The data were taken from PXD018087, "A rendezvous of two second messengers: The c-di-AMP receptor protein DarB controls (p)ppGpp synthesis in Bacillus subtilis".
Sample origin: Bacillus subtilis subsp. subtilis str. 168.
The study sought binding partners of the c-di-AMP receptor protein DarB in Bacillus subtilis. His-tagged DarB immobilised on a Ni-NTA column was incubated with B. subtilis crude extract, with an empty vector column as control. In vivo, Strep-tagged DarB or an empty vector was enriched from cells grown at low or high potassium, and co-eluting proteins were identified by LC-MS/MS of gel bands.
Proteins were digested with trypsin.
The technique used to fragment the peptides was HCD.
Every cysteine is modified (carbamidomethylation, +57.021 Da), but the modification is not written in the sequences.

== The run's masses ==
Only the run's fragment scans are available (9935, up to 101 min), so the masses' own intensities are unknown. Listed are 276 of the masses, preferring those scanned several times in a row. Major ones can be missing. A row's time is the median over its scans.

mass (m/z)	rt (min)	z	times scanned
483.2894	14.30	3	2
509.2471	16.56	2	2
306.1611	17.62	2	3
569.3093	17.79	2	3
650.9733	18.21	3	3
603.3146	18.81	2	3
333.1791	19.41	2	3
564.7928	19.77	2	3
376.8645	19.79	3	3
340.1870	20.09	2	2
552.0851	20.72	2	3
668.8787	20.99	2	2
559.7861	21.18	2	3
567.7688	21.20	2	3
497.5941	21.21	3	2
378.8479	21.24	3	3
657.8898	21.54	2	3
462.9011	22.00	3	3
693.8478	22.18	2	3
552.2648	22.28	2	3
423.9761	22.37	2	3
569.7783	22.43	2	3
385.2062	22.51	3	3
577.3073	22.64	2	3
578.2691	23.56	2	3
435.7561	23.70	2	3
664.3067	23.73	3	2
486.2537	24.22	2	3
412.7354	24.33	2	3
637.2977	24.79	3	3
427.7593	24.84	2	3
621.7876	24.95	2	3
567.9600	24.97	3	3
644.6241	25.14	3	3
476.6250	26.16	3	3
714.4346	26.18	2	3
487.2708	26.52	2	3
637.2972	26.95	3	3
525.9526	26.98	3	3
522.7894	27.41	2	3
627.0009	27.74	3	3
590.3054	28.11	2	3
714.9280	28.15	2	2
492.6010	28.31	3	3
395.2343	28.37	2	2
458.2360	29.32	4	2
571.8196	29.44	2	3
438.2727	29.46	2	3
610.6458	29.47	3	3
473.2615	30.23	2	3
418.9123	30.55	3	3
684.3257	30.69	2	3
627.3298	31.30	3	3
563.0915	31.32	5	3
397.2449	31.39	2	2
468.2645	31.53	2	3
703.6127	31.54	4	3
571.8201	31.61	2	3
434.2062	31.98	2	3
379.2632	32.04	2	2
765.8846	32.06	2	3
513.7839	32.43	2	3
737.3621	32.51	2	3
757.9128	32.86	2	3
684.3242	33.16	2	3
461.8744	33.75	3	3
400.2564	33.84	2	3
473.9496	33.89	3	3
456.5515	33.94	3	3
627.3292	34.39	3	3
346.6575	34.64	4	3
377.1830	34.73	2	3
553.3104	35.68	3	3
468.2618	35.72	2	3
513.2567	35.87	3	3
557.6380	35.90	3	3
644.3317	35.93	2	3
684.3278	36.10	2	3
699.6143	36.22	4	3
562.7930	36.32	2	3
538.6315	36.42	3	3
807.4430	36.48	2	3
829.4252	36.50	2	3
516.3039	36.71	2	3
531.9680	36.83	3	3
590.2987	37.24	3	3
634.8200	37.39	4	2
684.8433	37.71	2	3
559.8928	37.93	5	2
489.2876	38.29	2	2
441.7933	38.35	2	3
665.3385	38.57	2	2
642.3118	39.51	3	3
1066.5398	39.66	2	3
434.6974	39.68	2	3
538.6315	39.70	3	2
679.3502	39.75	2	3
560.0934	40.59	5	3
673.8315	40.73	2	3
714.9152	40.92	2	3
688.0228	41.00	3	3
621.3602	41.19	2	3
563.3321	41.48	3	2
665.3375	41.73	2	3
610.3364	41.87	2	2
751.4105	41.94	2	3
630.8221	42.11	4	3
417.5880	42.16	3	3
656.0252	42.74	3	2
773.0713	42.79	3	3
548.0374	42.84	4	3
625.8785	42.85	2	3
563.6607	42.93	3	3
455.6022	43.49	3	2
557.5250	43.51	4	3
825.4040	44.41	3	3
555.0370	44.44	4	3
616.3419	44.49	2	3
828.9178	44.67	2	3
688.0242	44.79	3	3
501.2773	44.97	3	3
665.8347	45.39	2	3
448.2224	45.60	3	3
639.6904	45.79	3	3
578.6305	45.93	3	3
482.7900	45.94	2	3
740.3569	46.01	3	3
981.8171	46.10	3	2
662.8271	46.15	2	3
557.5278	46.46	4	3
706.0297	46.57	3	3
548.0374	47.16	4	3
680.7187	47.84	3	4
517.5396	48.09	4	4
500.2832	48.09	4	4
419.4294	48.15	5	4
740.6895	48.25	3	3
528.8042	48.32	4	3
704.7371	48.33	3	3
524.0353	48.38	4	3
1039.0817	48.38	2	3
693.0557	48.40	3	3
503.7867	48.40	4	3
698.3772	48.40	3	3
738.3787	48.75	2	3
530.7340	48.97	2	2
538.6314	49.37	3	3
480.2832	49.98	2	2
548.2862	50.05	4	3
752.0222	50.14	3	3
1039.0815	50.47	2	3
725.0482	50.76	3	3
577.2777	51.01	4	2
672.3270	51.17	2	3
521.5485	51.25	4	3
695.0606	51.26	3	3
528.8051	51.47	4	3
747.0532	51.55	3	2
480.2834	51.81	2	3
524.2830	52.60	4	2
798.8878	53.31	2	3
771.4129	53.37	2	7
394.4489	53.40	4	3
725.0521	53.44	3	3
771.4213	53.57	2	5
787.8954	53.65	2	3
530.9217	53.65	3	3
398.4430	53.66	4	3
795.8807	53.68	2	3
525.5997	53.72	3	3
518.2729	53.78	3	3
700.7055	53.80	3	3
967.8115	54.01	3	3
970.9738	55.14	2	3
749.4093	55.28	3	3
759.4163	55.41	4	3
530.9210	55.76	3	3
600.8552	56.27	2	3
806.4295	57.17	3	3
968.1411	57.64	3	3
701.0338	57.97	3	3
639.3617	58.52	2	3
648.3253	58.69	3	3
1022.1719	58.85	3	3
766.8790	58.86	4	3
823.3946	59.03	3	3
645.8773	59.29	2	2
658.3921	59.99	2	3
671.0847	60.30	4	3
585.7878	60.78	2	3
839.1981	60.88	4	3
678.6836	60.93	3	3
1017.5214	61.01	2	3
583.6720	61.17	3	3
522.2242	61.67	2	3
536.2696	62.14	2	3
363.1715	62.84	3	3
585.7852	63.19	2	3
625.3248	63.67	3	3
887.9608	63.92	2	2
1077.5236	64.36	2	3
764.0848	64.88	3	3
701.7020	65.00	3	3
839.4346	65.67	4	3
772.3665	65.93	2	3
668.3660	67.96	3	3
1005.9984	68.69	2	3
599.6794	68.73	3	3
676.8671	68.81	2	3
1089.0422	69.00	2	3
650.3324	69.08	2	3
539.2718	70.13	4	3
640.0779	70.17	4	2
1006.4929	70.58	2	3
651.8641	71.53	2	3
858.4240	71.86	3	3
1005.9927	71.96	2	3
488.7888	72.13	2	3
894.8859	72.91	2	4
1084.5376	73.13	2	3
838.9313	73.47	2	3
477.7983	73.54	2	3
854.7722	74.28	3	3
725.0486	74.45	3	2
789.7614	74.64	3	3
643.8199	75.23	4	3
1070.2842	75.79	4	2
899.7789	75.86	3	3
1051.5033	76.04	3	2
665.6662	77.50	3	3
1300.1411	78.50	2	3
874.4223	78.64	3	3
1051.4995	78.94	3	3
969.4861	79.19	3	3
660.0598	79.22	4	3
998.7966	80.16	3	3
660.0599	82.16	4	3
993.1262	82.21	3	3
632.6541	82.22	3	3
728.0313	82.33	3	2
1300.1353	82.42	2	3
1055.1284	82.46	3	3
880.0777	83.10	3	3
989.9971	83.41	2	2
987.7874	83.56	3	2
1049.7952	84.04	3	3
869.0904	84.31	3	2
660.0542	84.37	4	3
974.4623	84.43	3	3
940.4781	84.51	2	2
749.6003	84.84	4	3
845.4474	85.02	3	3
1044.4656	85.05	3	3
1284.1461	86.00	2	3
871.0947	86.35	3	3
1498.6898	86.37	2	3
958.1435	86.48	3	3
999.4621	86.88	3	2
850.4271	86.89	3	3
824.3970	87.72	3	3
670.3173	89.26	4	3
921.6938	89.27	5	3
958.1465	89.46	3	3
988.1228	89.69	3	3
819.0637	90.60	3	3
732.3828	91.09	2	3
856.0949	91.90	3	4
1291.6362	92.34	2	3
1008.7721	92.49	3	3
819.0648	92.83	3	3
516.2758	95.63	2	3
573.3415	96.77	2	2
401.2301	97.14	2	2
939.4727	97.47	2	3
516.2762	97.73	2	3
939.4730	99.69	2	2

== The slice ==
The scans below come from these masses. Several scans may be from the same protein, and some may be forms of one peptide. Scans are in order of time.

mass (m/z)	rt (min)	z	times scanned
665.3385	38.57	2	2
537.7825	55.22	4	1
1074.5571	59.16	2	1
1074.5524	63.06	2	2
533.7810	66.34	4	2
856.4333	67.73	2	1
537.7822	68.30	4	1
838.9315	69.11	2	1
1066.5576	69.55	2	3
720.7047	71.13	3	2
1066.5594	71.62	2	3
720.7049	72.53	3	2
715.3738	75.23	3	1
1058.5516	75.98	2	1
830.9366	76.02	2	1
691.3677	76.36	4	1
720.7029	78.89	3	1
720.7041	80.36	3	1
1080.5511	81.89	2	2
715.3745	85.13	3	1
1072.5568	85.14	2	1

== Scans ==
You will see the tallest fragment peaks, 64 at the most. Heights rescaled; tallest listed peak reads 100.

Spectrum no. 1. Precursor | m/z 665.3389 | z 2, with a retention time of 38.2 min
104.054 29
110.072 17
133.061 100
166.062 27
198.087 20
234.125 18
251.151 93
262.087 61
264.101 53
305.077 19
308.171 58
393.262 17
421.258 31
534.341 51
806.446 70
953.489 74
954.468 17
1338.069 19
Fragment annotation:
133.06  y1
264.10  y2
251.15  b2
308.17  b3
421.26  b4
534.34  b5
806.45  b8
953.49  b9
393.26  a4
262.09  int(NM[Oxidation])
104.05  imm(M)
110.07  imm(H)
Peptide call: LHGLIGTNM[Oxidation]IMN
Match confidence: 99%
Source protein: Cyclic di-AMP receptor B (darB, O31698)

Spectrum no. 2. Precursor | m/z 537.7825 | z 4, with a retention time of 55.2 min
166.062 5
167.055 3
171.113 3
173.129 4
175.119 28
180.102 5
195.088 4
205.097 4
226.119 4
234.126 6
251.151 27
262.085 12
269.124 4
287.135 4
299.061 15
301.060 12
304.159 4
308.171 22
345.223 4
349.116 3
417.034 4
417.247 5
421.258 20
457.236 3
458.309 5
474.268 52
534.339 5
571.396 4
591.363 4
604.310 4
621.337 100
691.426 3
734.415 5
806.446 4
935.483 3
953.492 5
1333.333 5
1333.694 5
Against scan 1, this peptide measures about 818.44 Da heavier. The peaks in common include that scan's b2, b3, b4, b5, b8 and b9.
Fragment annotation:
175.12  y1
304.16  y2
417.25  y3
474.27  y4
621.34  y5
734.42  y6
935.48  y8
251.15  b2
308.17  b3
421.26  b4
534.34  b5
591.36  b6
806.45  b8
953.49  b9
287.14  y2-NH3
457.24  y4-NH3
604.31  y5-NH3
171.11  int(GL)
195.09  int(HG)
205.10  int(FG)
262.09  int(NM[Oxidation])
349.12  int(M[Oxidation]NS)
Peptide call: LHGLIGTNM[Oxidation]IM[Oxidation]NSIFGLER
Match confidence: 99%
Source protein: Cyclic di-AMP receptor B (darB, O31698)

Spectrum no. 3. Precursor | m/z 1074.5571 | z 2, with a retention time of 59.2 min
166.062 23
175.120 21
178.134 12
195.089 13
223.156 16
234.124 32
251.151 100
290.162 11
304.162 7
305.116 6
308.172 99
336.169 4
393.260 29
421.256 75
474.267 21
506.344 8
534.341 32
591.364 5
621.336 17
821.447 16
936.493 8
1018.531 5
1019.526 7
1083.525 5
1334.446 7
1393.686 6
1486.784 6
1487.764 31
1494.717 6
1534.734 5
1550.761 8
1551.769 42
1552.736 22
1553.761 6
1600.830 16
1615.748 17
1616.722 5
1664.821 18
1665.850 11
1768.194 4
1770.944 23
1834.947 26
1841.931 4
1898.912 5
Same neutral mass as scan 2, in a different charge state, but 4 min later. The peaks in common include that scan's b3, b4, b5, b6, y1, y2, y4 and y5.
Fragment annotation:
175.12  y1
304.16  y2
474.27  y4
621.34  y5
821.45  y7
251.15  b2
308.17  b3
421.26  b4
534.34  b5
591.36  b6
1018.53  y9-CH4SO
1550.76  y14-CH4SO
290.16  b3-H2O
223.16  a2
393.26  a4
506.34  a5
195.09  int(HG)
1019.53  y9-CH4SO iso1
Peptide call: LHGLIGTNM[Oxidation]IM[Oxidation]NSIFGLER
Match confidence: 99%
Source protein: Cyclic di-AMP receptor B (darB, O31698)

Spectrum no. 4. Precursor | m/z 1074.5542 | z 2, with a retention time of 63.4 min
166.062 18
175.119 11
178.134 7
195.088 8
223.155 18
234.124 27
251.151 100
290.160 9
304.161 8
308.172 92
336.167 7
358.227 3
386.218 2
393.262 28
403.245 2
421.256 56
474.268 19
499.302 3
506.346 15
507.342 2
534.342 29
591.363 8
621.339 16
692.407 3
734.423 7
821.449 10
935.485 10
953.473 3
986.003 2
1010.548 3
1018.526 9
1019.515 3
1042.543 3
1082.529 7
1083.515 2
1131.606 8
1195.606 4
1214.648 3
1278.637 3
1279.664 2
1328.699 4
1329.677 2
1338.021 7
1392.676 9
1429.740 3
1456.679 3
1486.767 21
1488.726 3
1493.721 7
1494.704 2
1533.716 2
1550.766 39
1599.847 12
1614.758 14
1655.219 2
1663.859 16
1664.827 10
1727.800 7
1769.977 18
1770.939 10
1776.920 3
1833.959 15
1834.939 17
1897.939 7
Same precursor as scan 3, but 4 min later. Recurring here: scan 3's b4, b5, b6, y1, y2, y4, y5 and y7.
Fragment annotation:
175.12  y1
304.16  y2
474.27  y4
621.34  y5
734.42  y6
821.45  y7
935.49  y8
1082.53  y9
1195.61  y10
1456.68  y12
1614.76  y14
1897.94  y17
251.15  b2
308.17  b3
421.26  b4
534.34  b5
591.36  b6
692.41  b7
953.47  b9
1018.53  y9-CH4SO
1550.77  y14-CH4SO
1776.92  y16-CH4SO
1833.96  y17-CH4SO
290.16  b3-H2O
403.25  b4-H2O
223.16  a2
393.26  a4
506.35  a5
195.09  int(HG)
Peptide call: LHGLIGTNM[Oxidation]IM[Oxidation]NSIFGLER
Match confidence: 99%
Source protein: Cyclic di-AMP receptor B (darB, O31698)

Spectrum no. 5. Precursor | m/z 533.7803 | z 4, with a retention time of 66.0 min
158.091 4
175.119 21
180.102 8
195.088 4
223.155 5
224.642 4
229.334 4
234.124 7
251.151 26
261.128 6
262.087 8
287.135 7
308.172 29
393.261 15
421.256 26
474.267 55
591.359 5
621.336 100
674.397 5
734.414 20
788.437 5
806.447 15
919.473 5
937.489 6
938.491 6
Compared with scan 4, this peptide measures about 16.00 Da lighter. Shared peaks include that scan's b2, b3, b4, b6, y1, y4, y5 and y6. Shifted by that mass: that scan's b9 to 937.49.
Fragment annotation:
175.12  y1
474.27  y4
621.34  y5
734.41  y6
251.15  b2
308.17  b3
421.26  b4
591.36  b6
806.45  b8
937.49  b9
158.09  y1-NH3
287.14  y2-NH3
674.40  b7-H2O
788.44  b8-H2O
919.47  b9-H2O
223.16  a2
393.26  a4
195.09  int(HG)
261.13  int(IM[Oxidation])
262.09  int(M[Oxidation]N)
938.49  b9 iso1
Peptide call: LHGLIGTNMIM[Oxidation]NSIFGLER
Match confidence: 90%
Close rivals: LHGLIGTNM[Oxidation]IMNSIFGLER (5%)
Localization is not certain.
Source protein: Cyclic di-AMP receptor B (darB, O31698)

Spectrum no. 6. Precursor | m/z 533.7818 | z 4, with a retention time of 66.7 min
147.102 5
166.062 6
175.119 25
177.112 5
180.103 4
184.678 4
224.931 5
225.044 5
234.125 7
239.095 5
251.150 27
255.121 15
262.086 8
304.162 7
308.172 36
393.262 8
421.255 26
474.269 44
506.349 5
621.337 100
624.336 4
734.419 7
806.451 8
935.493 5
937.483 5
The same precursor as scan 5. Recurring here: that scan's b3, b4, b8, b9, y1, y4, y5 and y6.
Fragment annotation:
175.12  y1
304.16  y2
474.27  y4
621.34  y5
734.42  y6
935.49  y8
251.15  b2
308.17  b3
421.26  b4
806.45  b8
937.48  b9
393.26  a4
262.09  int(M[Oxidation]N)
Peptide call: LHGLIGTNMIM[Oxidation]NSIFGLER
Match confidence: 70%
Close rivals: LHGLIGTNM[Oxidation]IMNSIFGLER (25%)
Localization is not certain.
Source protein: Cyclic di-AMP receptor B (darB, O31698)

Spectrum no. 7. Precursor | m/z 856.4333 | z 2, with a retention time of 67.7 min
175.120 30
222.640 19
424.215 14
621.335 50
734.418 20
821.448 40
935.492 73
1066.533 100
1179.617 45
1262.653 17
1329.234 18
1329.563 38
Against scan 5, this peptide measures about 420.24 Da lighter. The peaks in common include scan 5's y1, y5 and y6.
Fragment annotation:
175.12  y1
621.34  y5
734.42  y6
821.45  y7
935.49  y8
1066.53  y9
1179.62  y10
1262.65  y11-CH4SO
Peptide call: IGTNM[Oxidation]IMNSIFGLER
Match confidence: 99%
Source protein: Cyclic di-AMP receptor B (darB, O31698)

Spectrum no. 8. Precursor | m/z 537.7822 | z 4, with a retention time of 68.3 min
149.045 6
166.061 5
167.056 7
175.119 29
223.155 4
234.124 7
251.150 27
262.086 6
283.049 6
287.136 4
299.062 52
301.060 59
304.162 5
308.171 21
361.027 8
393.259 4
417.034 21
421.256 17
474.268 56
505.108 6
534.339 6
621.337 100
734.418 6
Same neutral mass as scan 3, in a different charge state, but 9 min later. The peaks in common include that scan's b2, b3, b4, b5, y1, y2, y4 and y5.
Fragment annotation:
175.12  y1
304.16  y2
474.27  y4
621.34  y5
734.42  y6
251.15  b2
308.17  b3
421.26  b4
534.34  b5
287.14  y2-NH3
223.16  a2
393.26  a4
262.09  int(NM[Oxidation])
Peptide call: LHGLIGTNM[Oxidation]IM[Oxidation]NSIFGLER
Match confidence: 99%
Source protein: Cyclic di-AMP receptor B (darB, O31698)

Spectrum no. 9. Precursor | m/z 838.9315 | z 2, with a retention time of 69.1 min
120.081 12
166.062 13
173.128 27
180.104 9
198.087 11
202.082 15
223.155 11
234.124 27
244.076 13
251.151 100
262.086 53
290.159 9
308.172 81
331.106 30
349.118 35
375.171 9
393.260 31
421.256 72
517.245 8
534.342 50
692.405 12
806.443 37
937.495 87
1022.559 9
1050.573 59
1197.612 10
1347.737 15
Relative to scan 1, the neutral mass is about 347.19 Da heavier. The peaks in common include that scan's b2, b3, b4, b5 and b8.
Fragment annotation:
251.15  b2
308.17  b3
421.26  b4
534.34  b5
692.41  b7
806.44  b8
937.50  b9
1050.57  b10
1197.61  b11
290.16  b3-H2O
223.16  a2
393.26  a4
202.08  int(NS)
262.09  int(M[Oxidation]N)
331.11  int(M[Oxidation]NS-H2O)
349.12  int(M[Oxidation]NS)
375.17  int(IM[Oxidation]N)
120.08  imm(F)
Peptide call: LHGLIGTNMIM[Oxidation]NSIF
Match confidence: 99%
Source protein: Cyclic di-AMP receptor B (darB, O31698)

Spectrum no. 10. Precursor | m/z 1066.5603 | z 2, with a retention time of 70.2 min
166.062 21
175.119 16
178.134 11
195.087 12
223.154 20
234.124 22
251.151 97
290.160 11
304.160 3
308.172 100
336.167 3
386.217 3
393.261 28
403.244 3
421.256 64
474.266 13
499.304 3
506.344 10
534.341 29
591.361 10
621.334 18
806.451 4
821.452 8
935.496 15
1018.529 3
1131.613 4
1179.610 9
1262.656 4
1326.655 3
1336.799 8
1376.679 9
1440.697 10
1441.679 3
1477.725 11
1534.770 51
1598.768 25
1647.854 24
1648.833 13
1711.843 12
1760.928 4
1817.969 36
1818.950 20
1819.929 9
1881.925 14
Same neutral mass as scan 5, in a different charge state, but 4 min later. A modification may sit on another residue here, which would move the fragments between the two sites. Recurring here: that scan's b2, b3, b4, b6, b8, y1, y4 and y5.
Fragment annotation:
175.12  y1
304.16  y2
474.27  y4
621.33  y5
821.45  y7
935.50  y8
1179.61  y10
1326.66  y11
1440.70  y12
1598.77  y14
1711.84  y15
251.15  b2
308.17  b3
421.26  b4
534.34  b5
591.36  b6
806.45  b8
1262.66  y11-CH4SO
1534.77  y14-CH4SO
1647.85  y15-CH4SO
1760.93  y16-CH4SO
290.16  b3-H2O
403.24  b4-H2O
223.15  a2
393.26  a4
506.34  a5
195.09  int(HG)
Peptide call: LHGLIGTNM[Oxidation]IMNSIFGLER
Match confidence: 95%
Source protein: Cyclic di-AMP receptor B (darB, O31698)

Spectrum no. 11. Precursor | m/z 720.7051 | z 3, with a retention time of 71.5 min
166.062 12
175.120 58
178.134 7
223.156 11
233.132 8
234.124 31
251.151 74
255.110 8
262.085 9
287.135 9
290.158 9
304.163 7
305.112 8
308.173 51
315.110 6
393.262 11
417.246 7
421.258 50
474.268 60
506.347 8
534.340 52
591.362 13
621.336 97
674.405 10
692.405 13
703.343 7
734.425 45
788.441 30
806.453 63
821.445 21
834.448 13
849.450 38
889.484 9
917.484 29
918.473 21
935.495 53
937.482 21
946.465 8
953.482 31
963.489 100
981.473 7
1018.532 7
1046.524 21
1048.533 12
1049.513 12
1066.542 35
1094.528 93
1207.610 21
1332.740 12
Compared with scan 2, the neutral mass is about 11.99 Da heavier. Recurring here: that scan's b8, b9, y1, y2, y3, y4, y5 and y6.
Fragment annotation:
175.12  y1
304.16  y2
417.25  y3
474.27  y4
621.34  y5
734.43  y6
849.45  y7
963.49  y8
1094.53  y9
1207.61  y10
251.15  b2
308.17  b3
421.26  b4
534.34  b5
591.36  b6
692.41  b7
806.45  b8
953.48  b9
287.14  y2-NH3
946.47  y8-NH3
290.16  b3-H2O
674.41  b7-H2O
788.44  b8-H2O
223.16  a2
393.26  a4
506.35  a5
262.09  int(NM[Oxidation])
Peptide call: LHGLIGTNM[Oxidation]IMNS[Formyl]IFGLER
Match confidence: 75%
Source protein: Cyclic di-AMP receptor B (darB, O31698), if the peptide is right

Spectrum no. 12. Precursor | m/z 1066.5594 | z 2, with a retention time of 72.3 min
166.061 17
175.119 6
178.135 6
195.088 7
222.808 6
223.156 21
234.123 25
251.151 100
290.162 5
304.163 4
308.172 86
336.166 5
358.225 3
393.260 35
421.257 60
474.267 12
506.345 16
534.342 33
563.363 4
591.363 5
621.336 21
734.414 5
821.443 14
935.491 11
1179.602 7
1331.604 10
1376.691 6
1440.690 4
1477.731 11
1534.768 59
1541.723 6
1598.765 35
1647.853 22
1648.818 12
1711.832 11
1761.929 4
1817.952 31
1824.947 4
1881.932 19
Same precursor as scan 10, but 2 min later. Recurring here: scan 10's y4, y5, y7, y8, y10, y12, y14 and y15.
Fragment annotation:
175.12  y1
304.16  y2
474.27  y4
621.34  y5
734.41  y6
821.44  y7
935.49  y8
1179.60  y10
1440.69  y12
1541.72  y13
1598.77  y14
1711.83  y15
1824.95  y16
1881.93  y17
251.15  b2
308.17  b3
421.26  b4
534.34  b5
591.36  b6
1376.69  y12-CH4SO
1534.77  y14-CH4SO
1647.85  y15-CH4SO
1817.95  y17-CH4SO
290.16  b3-H2O
223.16  a2
393.26  a4
506.35  a5
563.36  a6
195.09  int(HG)
Peptide call: LHGLIGTNM[Oxidation]IMNSIFGLER
Match confidence: 80%
Close rivals: LHGLIGTNMIM[Oxidation]NSIFGLER (20%)
Localization is not certain.
Source protein: Cyclic di-AMP receptor B (darB, O31698)

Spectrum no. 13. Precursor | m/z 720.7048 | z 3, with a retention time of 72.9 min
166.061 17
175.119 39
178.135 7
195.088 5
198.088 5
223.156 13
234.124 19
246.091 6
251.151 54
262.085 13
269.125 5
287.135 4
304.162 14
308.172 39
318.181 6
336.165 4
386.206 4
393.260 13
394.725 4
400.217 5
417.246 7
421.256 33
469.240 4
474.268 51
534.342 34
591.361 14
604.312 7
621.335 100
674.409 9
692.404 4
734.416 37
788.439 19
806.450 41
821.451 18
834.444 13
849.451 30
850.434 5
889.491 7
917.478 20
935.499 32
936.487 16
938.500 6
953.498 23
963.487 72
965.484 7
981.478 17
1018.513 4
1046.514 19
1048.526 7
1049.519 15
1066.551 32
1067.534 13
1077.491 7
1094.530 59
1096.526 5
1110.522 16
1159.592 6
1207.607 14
Relative to scan 2, the neutral mass is about 11.99 Da heavier. The peaks in common include that scan's b8, b9, y1, y2, y3, y4, y5 and y6.
Fragment annotation:
175.12  y1
304.16  y2
417.25  y3
474.27  y4
621.34  y5
734.42  y6
849.45  y7
963.49  y8
1094.53  y9
1207.61  y10
604.31  y10²⁺
251.15  b2
308.17  b3
421.26  b4
534.34  b5
591.36  b6
692.40  b7
806.45  b8
953.50  b9
287.14  y2-NH3
400.22  y3-NH3
1077.49  y9-NH3
674.41  b7-H2O
788.44  b8-H2O
394.73  b8-H2O²⁺
889.49  b9-CH4SO
223.16  a2
393.26  a4
195.09  int(HG)
246.09  int(MN)
262.09  int(NM[Oxidation])
318.18  int(IFG)
386.21  int(IGTN)
Peptide call: LHGLIGTNM[Oxidation]IMNS[Formyl]IFGLER
Match confidence: 85%
Source protein: Cyclic di-AMP receptor B (darB, O31698)

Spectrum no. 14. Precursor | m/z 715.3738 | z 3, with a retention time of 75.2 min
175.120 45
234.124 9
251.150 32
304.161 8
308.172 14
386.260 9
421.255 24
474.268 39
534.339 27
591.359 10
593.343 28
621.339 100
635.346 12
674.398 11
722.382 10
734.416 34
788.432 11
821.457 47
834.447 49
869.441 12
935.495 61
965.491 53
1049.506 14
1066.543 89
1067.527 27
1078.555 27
Against scan 13, the neutral mass is about 15.99 Da lighter. The peaks in common include that scan's b4, b5, b6, y1, y2, y4, y5 and y6.
Fragment annotation:
175.12  y1
304.16  y2
474.27  y4
621.34  y5
734.42  y6
821.46  y7
935.50  y8
1066.54  y9
251.15  b2
308.17  b3
421.26  b4
534.34  b5
591.36  b6
834.45  b8
965.49  b9
1078.56  b10
1049.51  y9-NH3
Peptide call: LHGLIGT[Formyl]NMIMNSIFGLER
Match confidence: 80%
Source protein: Cyclic di-AMP receptor B (darB, O31698), if the peptide is right

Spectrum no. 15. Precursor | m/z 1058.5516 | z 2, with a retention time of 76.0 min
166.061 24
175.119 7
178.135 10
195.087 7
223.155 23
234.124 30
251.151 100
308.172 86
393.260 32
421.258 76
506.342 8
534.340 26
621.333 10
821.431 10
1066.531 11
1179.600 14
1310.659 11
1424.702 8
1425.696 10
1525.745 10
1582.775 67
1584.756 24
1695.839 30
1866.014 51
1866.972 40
Against scan 5, this peptide measures about 16.00 Da lighter. Recurring here: that scan's b2, b3, b4, y1 and y5.
Fragment annotation:
175.12  y1
621.33  y5
1066.53  y9
1179.60  y10
1310.66  y11
1424.70  y12
1525.75  y13
1582.78  y14
1695.84  y15
251.15  b2
308.17  b3
421.26  b4
534.34  b5
223.16  a2
393.26  a4
506.34  a5
195.09  int(HG)
1425.70  y12 iso1
Peptide call: LHGLIGTNMIMNSIFGLER
Match confidence: 90%
Source protein: Cyclic di-AMP receptor B (darB, O31698)

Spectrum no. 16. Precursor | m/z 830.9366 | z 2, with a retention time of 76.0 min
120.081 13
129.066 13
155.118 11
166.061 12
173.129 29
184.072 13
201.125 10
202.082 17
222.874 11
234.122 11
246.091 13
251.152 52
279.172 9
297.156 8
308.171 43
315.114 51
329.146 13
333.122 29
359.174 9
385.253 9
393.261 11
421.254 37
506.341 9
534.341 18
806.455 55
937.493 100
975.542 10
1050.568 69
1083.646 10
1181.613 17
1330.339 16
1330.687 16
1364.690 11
Compared with scan 9, the neutral mass is about 15.99 Da lighter. The peaks in common include that scan's b2, b3, b4, b5, b8, b9 and b10. Shifted by that mass: that scan's b11 to 1181.61.
Fragment annotation:
279.17  y2
251.15  b2
308.17  b3
421.25  b4
534.34  b5
806.46  b8
937.49  b9
1050.57  b10
1181.61  b11
1364.69  b13-H2O
393.26  a4
506.34  a5
173.13  int(SI-CO)
184.07  int(NS-H2O)
201.13  int(SI)
202.08  int(NS)
246.09  int(NM)
315.11  int(MNS-H2O)
333.12  int(MNS)
359.17  int(NMI)
120.08  imm(F)
Peptide call: LHGLIGTNMIMNSIF
Match confidence: 99%
Source protein: Cyclic di-AMP receptor B (darB, O31698)

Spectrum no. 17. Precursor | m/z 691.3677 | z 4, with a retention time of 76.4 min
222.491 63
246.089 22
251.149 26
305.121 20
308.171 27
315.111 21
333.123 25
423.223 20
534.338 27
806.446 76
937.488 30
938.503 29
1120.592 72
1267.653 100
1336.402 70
Compared with scan 15, this peptide measures about 646.35 Da heavier. The peaks in common include scan 15's b2, b3 and b5.
Fragment annotation:
423.22  y3
1120.59  y9
1267.65  y10
251.15  b2
308.17  b3
534.34  b5
806.45  b8
937.49  b9
246.09  int(NM)
315.11  int(MNS-H2O)
333.12  int(MNS)
Peptide call: LHGLIGTNMIMNSIFGLERIEFEK
Match confidence: 90%
Source protein: Cyclic di-AMP receptor B (darB, O31698)

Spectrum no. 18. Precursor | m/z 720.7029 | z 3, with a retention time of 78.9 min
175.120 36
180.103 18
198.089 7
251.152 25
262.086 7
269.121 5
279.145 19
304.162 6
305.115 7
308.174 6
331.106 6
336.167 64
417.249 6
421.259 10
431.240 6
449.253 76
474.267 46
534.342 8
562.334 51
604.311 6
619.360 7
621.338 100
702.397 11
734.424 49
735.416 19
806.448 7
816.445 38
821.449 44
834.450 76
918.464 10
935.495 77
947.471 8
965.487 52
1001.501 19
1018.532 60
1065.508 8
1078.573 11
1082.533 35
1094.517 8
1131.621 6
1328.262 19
Same precursor as scan 13, but 6 min later. A modification may sit on another residue here, which would move the fragments between the two sites. Recurring here: scan 13's y1, y2, y3, y4, y5 and y6.
Fragment annotation:
175.12  y1
304.16  y2
417.25  y3
474.27  y4
621.34  y5
734.42  y6
821.45  y7
935.50  y8
1082.53  y9
279.15  b2
336.17  b3
449.25  b4
562.33  b5
619.36  b6
834.45  b8
965.49  b9
1078.57  b10
604.31  y5-NH3
918.46  y8-NH3
1018.53  y9-CH4SO
1065.51  y9-NH3
1131.62  y10-CH4SO
1001.50  y18-NH3²⁺
431.24  b4-H2O
702.40  b7-H2O
816.45  b8-H2O
947.47  b9-H2O
251.15  a2
308.17  a3
421.26  a4
534.34  a5
806.45  a8
262.09  int(M[Oxidation]N)
Peptide call: [Formyl]-LHGLIGTNMIM[Oxidation]NSIFGLER
Match confidence: 90%
Source protein: Cyclic di-AMP receptor B (darB, O31698)

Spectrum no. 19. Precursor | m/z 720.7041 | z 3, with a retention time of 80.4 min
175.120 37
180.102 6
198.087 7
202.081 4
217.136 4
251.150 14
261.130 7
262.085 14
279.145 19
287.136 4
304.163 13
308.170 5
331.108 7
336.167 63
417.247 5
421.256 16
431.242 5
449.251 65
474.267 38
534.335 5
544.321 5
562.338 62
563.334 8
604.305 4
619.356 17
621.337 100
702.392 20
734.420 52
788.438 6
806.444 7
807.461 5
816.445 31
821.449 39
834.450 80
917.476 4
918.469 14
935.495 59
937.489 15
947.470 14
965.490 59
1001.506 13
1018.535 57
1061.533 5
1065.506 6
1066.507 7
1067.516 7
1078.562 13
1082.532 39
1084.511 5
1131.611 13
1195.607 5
The same precursor as scan 13, but 7 min later. A modification may sit on another residue here, which would move the fragments between the two sites. Recurring here: that scan's y1, y2, y3, y4, y5 and y6.
Fragment annotation:
175.12  y1
304.16  y2
417.25  y3
474.27  y4
621.34  y5
734.42  y6
821.45  y7
935.50  y8
1082.53  y9
1195.61  y10
279.15  b2
336.17  b3
449.25  b4
562.34  b5
619.36  b6
834.45  b8
965.49  b9
1078.56  b10
287.14  y2-NH3
604.31  y5-NH3
917.48  y8-H2O
918.47  y8-NH3
1018.54  y9-CH4SO
1065.51  y9-NH3
1131.61  y10-CH4SO
1001.51  y18-NH3²⁺
431.24  b4-H2O
544.32  b5-H2O
702.39  b7-H2O
816.45  b8-H2O
947.47  b9-H2O
1061.53  b10-NH3
251.15  a2
308.17  a3
421.26  a4
937.49  a9
202.08  int(NS)
261.13  int(IM[Oxidation])
262.09  int(M[Oxidation]N)
1066.51  y9-NH3 iso1
1067.52  y9-NH3 iso2
Peptide call: [Formyl]-LHGLIGTNMIM[Oxidation]NSIFGLER
Match confidence: 90%
Source protein: Cyclic di-AMP receptor B (darB, O31698)

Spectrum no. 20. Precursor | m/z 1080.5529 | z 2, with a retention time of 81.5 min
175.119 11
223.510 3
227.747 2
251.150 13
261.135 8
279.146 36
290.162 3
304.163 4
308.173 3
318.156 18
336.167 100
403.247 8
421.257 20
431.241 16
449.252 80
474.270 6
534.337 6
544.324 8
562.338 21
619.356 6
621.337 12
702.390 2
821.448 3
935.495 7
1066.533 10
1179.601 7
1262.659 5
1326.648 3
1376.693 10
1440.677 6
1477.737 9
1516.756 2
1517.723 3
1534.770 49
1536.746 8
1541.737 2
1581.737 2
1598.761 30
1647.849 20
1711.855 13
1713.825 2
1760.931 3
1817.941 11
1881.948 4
Same neutral mass as scan 19, at another charge. A modification may sit on another residue here, which would move the fragments between the two sites. The peaks in common include scan 19's b5, b6, y1, y2, y4, y5, y7 and y8.
Fragment annotation:
175.12  y1
304.16  y2
474.27  y4
621.34  y5
821.45  y7
935.50  y8
1066.53  y9
1179.60  y10
1326.65  y11
1440.68  y12
1541.74  y13
1598.76  y14
1711.86  y15
1881.95  y17
279.15  b2
336.17  b3
449.25  b4
562.34  b5
619.36  b6
1262.66  y11-CH4SO
1376.69  y12-CH4SO
1534.77  y14-CH4SO
1581.74  y14-NH3
1647.85  y15-CH4SO
1760.93  y16-CH4SO
261.14  b2-H2O
318.16  b3-H2O
431.24  b4-H2O
544.32  b5-H2O
702.39  b7-H2O
251.15  a2
308.17  a3
421.26  a4
534.34  a5
Peptide call: [Formyl]-LHGLIGTNM[Oxidation]IMNSIFGLER
Match confidence: 90%
Source protein: Cyclic di-AMP receptor B (darB, O31698)

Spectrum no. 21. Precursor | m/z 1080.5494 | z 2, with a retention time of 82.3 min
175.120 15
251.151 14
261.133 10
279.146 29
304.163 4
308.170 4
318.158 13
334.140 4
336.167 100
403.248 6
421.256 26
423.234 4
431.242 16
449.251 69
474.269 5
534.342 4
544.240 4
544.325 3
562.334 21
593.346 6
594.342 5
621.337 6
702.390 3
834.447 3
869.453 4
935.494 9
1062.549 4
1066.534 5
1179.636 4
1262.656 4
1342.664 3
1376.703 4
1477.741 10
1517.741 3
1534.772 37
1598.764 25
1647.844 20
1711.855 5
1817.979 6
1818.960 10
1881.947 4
Same neutral mass as scan 18, at another charge, but 3 min later. A modification may sit on another residue here, which would move the fragments between the two sites. The peaks in common include that scan's b4, b5, b8, y1, y2, y4, y5 and y8.
Fragment annotation:
175.12  y1
304.16  y2
474.27  y4
621.34  y5
935.49  y8
1066.53  y9
1598.76  y14
1711.86  y15
1881.95  y17
279.15  b2
336.17  b3
449.25  b4
562.33  b5
834.45  b8
1262.66  y11-CH4SO
1376.70  y12-CH4SO
1477.74  y13-CH4SO
1534.77  y14-CH4SO
1647.84  y15-CH4SO
261.13  b2-H2O
318.16  b3-H2O
431.24  b4-H2O
544.33  b5-H2O
702.39  b7-H2O
251.15  a2
308.17  a3
421.26  a4
534.34  a5
Peptide call: [Formyl]-LHGLIGTNM[Oxidation]IMNSIFGLER
Match confidence: 90%
Source protein: Cyclic di-AMP receptor B (darB, O31698)

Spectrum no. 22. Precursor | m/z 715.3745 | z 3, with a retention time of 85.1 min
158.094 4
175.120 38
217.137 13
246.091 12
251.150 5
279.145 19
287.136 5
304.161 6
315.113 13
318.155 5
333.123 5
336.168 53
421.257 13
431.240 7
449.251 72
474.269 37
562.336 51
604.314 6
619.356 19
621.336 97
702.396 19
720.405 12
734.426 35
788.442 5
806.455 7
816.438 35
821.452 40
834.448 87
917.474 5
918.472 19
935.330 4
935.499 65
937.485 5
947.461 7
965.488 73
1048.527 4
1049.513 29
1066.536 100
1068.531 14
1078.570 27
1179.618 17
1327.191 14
Compared with scan 21, the neutral mass is about 15.98 Da lighter. The peaks in common include scan 21's b5, b8, y1, y2, y4, y5, y8 and y9.
Fragment annotation:
175.12  y1
304.16  y2
474.27  y4
621.34  y5
734.43  y6
821.45  y7
935.50  y8
1066.54  y9
1179.62  y10
279.15  b2
336.17  b3
449.25  b4
562.34  b5
619.36  b6
720.41  b7
834.45  b8
965.49  b9
1078.57  b10
158.09  y1-NH3
287.14  y2-NH3
604.31  y5-NH3
918.47  y8-NH3
1048.53  y9-H2O
1049.51  y9-NH3
318.16  b3-H2O
431.24  b4-H2O
702.40  b7-H2O
816.44  b8-H2O
251.15  a2
421.26  a4
806.46  a8
246.09  int(NM)
315.11  int(MNS-H2O)
333.12  int(MNS)
Peptide call: [Formyl]-LHGLIGTNMIMNSIFGLER
Match confidence: 90%
Source protein: Cyclic di-AMP receptor B (darB, O31698)

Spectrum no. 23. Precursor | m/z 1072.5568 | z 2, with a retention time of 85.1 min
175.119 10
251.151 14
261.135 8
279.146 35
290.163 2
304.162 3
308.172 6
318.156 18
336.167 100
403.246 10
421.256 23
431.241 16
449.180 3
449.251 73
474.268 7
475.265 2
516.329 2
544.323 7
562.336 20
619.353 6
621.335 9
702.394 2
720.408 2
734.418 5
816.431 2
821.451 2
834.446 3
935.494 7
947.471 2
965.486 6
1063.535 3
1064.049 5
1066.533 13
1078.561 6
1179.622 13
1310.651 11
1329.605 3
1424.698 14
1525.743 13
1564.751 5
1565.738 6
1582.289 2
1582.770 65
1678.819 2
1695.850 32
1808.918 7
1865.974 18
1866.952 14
The same neutral mass as scan 22, at another charge and at about the same time. Shared peaks include scan 22's y2, y4, y5, y6, y7, y8, y9 and y10.
Fragment annotation:
175.12  y1
304.16  y2
474.27  y4
621.34  y5
734.42  y6
821.45  y7
935.49  y8
1066.53  y9
1179.62  y10
1310.65  y11
1424.70  y12
1525.74  y13
1582.77  y14
1695.85  y15
1808.92  y16
1865.97  y17
279.15  b2
336.17  b3
449.25  b4
562.34  b5
619.35  b6
720.41  b7
834.45  b8
965.49  b9
1078.56  b10
1564.75  y14-H2O
1565.74  y14-NH3
1678.82  y15-NH3
261.14  b2-H2O
318.16  b3-H2O
431.24  b4-H2O
544.32  b5-H2O
702.39  b7-H2O
816.43  b8-H2O
947.47  b9-H2O
251.15  a2
308.17  a3
421.26  a4
1063.54  precursor-H2O²⁺
1064.05  precursor-NH3²⁺
Peptide call: [Formyl]-LHGLIGTNMIMNSIFGLER
Match confidence: 90%
Source protein: Cyclic di-AMP receptor B (darB, O31698)

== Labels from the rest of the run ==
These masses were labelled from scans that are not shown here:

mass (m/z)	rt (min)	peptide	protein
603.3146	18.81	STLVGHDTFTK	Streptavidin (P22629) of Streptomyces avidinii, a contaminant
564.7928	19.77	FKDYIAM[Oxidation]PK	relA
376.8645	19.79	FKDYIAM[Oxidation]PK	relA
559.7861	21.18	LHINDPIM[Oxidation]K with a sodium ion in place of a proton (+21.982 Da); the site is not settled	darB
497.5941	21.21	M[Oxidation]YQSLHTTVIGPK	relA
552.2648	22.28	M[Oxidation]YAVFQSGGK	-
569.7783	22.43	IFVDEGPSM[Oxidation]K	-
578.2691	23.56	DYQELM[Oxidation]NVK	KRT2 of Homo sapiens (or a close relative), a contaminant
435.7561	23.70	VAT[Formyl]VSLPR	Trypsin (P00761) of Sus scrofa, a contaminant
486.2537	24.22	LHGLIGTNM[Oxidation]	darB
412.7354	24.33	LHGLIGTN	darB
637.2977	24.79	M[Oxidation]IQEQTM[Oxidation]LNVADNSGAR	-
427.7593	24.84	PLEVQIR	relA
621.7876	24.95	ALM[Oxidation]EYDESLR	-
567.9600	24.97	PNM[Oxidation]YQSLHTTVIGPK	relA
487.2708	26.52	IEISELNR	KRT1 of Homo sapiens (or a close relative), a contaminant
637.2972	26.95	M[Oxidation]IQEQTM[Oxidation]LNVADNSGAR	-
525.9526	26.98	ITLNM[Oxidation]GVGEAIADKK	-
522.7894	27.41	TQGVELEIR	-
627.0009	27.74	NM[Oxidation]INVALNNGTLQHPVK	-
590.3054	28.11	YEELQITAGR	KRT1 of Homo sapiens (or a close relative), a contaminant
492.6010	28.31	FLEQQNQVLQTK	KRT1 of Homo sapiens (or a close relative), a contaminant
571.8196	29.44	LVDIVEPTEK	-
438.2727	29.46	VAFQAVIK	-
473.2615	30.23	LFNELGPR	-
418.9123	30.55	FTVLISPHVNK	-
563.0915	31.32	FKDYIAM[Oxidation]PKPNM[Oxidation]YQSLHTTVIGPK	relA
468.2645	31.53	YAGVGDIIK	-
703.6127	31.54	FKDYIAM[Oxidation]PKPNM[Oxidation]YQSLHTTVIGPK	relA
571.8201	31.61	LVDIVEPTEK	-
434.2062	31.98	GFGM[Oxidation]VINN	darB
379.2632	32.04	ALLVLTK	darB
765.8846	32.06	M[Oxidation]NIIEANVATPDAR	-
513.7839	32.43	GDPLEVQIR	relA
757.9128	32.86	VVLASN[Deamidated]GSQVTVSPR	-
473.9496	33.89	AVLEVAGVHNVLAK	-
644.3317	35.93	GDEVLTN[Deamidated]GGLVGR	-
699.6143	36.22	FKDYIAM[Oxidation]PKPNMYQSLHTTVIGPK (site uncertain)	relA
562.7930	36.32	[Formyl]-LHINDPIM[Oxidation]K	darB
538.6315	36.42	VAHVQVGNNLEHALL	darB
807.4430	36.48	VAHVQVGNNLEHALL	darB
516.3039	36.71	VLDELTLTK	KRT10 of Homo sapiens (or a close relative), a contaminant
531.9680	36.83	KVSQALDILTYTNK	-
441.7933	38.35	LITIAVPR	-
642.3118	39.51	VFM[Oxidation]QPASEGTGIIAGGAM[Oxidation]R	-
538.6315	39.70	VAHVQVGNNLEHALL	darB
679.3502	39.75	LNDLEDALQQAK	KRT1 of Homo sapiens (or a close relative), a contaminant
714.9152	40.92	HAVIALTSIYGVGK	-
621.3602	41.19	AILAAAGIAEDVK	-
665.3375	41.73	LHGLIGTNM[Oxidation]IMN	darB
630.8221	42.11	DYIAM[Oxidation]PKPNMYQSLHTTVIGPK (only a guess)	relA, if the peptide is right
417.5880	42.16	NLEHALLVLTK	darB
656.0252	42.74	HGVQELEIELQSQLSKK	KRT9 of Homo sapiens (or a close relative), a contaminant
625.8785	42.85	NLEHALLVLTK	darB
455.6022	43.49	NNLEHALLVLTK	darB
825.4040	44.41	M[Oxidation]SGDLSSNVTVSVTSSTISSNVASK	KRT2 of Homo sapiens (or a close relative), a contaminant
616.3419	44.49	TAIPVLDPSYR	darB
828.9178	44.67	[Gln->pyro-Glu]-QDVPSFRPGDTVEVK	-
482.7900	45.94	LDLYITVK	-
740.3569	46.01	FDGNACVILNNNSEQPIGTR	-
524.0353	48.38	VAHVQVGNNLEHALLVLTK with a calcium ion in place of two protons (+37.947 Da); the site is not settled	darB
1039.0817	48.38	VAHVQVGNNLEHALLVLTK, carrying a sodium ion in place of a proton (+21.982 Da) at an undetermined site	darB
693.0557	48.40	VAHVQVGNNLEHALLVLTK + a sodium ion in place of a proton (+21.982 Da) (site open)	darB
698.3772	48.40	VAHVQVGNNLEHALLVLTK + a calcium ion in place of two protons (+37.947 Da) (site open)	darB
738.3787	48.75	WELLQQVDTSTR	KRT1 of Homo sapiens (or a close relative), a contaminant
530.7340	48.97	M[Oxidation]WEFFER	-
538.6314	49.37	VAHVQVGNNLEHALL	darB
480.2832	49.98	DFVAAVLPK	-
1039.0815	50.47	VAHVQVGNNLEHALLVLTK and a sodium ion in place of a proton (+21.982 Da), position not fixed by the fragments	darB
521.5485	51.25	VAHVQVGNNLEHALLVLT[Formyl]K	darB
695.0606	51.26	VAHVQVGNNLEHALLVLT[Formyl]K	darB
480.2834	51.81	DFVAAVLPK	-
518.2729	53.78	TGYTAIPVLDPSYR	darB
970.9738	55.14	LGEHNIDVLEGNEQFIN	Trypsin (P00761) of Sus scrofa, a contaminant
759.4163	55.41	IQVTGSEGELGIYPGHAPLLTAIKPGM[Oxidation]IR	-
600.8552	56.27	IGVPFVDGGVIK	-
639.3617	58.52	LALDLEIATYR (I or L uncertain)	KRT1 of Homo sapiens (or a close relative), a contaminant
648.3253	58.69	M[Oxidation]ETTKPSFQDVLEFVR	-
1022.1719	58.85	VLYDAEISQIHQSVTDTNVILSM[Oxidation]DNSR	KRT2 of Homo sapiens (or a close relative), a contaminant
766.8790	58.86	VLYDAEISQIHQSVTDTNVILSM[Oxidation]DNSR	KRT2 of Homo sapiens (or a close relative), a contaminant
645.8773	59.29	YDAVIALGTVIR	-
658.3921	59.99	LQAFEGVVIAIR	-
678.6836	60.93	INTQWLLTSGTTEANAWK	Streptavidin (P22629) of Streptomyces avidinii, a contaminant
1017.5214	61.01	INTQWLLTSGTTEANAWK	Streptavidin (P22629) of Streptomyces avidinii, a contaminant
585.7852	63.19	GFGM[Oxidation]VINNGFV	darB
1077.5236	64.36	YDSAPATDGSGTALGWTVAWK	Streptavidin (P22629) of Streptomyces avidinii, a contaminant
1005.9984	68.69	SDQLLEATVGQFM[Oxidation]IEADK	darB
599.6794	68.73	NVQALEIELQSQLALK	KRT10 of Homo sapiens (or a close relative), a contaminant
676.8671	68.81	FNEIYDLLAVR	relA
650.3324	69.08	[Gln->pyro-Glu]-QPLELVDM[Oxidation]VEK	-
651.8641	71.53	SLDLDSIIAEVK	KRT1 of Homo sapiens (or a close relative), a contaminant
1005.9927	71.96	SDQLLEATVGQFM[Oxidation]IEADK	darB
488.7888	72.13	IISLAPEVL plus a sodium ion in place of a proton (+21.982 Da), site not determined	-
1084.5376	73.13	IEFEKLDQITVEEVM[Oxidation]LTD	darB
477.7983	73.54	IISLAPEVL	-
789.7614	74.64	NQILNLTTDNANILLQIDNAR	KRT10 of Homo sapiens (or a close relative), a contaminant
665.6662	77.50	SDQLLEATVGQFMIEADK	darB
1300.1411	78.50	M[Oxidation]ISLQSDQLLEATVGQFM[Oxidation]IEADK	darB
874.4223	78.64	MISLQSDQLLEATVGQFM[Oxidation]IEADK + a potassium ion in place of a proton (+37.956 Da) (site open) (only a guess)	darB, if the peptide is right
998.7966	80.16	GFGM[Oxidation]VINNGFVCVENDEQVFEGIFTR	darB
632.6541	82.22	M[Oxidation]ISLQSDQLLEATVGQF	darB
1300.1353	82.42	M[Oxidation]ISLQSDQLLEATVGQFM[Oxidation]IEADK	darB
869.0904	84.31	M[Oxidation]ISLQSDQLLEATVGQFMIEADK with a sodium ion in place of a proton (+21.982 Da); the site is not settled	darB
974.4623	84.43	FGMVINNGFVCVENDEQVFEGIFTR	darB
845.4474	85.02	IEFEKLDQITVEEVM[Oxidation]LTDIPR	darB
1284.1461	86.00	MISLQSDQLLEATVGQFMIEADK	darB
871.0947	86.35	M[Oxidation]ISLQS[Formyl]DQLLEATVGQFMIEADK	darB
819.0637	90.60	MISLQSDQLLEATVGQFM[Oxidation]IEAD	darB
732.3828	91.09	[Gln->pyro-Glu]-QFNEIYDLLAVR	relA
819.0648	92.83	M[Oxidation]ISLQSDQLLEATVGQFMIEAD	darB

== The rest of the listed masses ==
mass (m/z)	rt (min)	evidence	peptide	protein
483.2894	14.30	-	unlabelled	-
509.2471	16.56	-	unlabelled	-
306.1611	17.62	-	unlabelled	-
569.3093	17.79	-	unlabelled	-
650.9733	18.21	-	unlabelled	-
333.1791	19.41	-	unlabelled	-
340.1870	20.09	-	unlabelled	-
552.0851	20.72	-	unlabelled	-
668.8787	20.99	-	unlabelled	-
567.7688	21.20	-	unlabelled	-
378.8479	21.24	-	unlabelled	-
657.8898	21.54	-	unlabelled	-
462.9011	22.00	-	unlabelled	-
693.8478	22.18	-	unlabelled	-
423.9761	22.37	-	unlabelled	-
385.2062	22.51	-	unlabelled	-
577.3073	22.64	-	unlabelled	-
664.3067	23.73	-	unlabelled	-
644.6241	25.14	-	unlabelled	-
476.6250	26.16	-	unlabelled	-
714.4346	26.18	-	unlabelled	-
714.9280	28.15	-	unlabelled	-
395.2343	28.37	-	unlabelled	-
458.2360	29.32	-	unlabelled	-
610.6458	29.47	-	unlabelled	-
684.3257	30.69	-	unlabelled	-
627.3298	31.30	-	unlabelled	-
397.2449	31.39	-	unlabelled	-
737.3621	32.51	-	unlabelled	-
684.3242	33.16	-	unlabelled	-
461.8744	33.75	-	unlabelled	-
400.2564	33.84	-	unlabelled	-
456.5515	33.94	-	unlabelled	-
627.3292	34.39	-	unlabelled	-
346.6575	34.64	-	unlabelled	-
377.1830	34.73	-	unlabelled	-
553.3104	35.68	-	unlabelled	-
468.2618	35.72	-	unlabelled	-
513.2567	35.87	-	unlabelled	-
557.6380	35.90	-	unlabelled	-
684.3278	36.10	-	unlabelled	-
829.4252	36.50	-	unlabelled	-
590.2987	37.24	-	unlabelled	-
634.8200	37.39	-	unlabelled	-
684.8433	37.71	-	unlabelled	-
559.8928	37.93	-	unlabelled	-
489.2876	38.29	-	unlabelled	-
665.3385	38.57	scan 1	LHGLIGTNM[Oxidation]IMN	darB
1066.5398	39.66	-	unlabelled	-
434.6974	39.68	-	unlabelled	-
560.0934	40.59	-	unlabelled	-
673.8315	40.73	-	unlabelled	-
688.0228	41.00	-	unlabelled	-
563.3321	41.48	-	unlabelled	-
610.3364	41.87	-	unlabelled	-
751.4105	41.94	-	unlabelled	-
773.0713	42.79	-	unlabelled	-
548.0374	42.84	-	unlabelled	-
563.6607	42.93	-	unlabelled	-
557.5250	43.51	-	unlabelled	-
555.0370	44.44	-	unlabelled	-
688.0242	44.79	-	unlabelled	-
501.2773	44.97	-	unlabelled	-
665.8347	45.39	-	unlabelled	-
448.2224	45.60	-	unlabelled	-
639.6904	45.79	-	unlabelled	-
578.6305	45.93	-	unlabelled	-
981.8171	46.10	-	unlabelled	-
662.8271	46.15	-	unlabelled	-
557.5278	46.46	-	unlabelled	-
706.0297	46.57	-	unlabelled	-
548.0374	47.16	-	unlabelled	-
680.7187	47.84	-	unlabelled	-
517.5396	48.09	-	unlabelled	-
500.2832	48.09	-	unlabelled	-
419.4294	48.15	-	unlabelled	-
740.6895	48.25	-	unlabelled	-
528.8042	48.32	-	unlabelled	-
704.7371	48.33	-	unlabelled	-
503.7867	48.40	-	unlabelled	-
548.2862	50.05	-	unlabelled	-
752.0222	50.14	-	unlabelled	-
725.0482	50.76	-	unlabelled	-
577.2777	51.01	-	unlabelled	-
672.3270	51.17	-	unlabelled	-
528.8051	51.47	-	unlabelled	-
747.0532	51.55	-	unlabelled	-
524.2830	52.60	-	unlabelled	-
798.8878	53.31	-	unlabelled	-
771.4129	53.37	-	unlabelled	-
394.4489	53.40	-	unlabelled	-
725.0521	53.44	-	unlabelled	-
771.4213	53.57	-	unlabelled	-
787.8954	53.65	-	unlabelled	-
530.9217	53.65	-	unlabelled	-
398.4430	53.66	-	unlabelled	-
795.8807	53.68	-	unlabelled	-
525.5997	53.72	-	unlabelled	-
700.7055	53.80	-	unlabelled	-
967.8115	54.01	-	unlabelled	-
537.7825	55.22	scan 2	LHGLIGTNM[Oxidation]IM[Oxidation]NSIFGLER	darB
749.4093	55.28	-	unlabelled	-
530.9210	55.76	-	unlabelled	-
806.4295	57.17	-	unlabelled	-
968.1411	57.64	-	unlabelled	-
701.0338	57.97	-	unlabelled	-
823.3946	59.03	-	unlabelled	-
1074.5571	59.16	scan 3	LHGLIGTNM[Oxidation]IM[Oxidation]NSIFGLER	darB
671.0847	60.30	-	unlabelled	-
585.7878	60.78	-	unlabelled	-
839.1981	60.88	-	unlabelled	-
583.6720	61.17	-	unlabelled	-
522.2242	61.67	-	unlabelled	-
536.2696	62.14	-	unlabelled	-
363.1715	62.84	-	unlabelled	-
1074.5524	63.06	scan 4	LHGLIGTNM[Oxidation]IM[Oxidation]NSIFGLER	darB
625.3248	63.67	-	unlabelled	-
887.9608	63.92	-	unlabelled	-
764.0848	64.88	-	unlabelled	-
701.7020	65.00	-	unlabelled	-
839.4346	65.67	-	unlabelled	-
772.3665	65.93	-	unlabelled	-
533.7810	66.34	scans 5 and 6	LHGLIGTNMIM[Oxidation]NSIFGLER (site uncertain)	darB
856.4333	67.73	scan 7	IGTNM[Oxidation]IMNSIFGLER	darB
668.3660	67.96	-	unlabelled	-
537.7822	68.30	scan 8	LHGLIGTNM[Oxidation]IM[Oxidation]NSIFGLER	darB
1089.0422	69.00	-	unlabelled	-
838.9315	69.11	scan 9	LHGLIGTNMIM[Oxidation]NSIF	darB
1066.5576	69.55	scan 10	LHGLIGTNM[Oxidation]IMNSIFGLER	darB
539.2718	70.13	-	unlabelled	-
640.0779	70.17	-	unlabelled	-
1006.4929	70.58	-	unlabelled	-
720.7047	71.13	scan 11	LHGLIGTNM[Oxidation]IMNS[Formyl]IFGLER (uncertain)	darB, if the peptide is right
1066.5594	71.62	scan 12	LHGLIGTNM[Oxidation]IMNSIFGLER (site uncertain)	darB
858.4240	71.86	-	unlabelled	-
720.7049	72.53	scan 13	LHGLIGTNM[Oxidation]IMNS[Formyl]IFGLER	darB
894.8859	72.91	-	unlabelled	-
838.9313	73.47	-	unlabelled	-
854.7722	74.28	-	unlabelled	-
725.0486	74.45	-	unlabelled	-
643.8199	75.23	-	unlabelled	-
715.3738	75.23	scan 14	LHGLIGT[Formyl]NMIMNSIFGLER (uncertain)	darB, if the peptide is right
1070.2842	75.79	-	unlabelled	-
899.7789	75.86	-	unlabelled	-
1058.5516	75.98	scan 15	LHGLIGTNMIMNSIFGLER	darB
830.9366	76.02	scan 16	LHGLIGTNMIMNSIF	darB
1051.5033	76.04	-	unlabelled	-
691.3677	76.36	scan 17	LHGLIGTNMIMNSIFGLERIEFEK	darB
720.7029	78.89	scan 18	[Formyl]-LHGLIGTNMIM[Oxidation]NSIFGLER	darB
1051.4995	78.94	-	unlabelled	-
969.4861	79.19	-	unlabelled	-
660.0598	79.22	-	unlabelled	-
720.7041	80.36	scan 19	[Formyl]-LHGLIGTNMIM[Oxidation]NSIFGLER	darB
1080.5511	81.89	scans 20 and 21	[Formyl]-LHGLIGTNM[Oxidation]IMNSIFGLER	darB
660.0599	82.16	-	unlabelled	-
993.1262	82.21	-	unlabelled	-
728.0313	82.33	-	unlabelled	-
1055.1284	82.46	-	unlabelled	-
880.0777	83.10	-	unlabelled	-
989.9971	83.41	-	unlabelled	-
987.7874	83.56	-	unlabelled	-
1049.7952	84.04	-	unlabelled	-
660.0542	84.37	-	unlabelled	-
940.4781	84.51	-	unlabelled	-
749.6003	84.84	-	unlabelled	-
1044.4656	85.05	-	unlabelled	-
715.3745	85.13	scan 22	[Formyl]-LHGLIGTNMIMNSIFGLER	darB
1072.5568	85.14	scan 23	[Formyl]-LHGLIGTNMIMNSIFGLER	darB
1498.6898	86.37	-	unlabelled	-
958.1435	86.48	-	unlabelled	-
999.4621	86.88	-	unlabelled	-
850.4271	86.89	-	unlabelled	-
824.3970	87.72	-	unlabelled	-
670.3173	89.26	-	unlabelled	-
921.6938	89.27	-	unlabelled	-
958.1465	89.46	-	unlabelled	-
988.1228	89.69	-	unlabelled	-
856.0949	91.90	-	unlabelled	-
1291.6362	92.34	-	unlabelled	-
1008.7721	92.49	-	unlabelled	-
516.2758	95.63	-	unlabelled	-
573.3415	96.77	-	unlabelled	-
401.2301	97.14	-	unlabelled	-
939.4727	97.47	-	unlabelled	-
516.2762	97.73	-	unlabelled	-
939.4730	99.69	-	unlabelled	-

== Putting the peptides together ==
- Scans 1, 2, 3, 4, 5, 6, 7, 8, 9, 10, 12, 13, 15, 16, 17, 18, 19, 20, 21, 22 and 23: 5 peptides of Cyclic di-AMP receptor B (darB, O31698). These scans cover residues 57-80 of its 147 residues. Scans 11 and 14 may belong here too.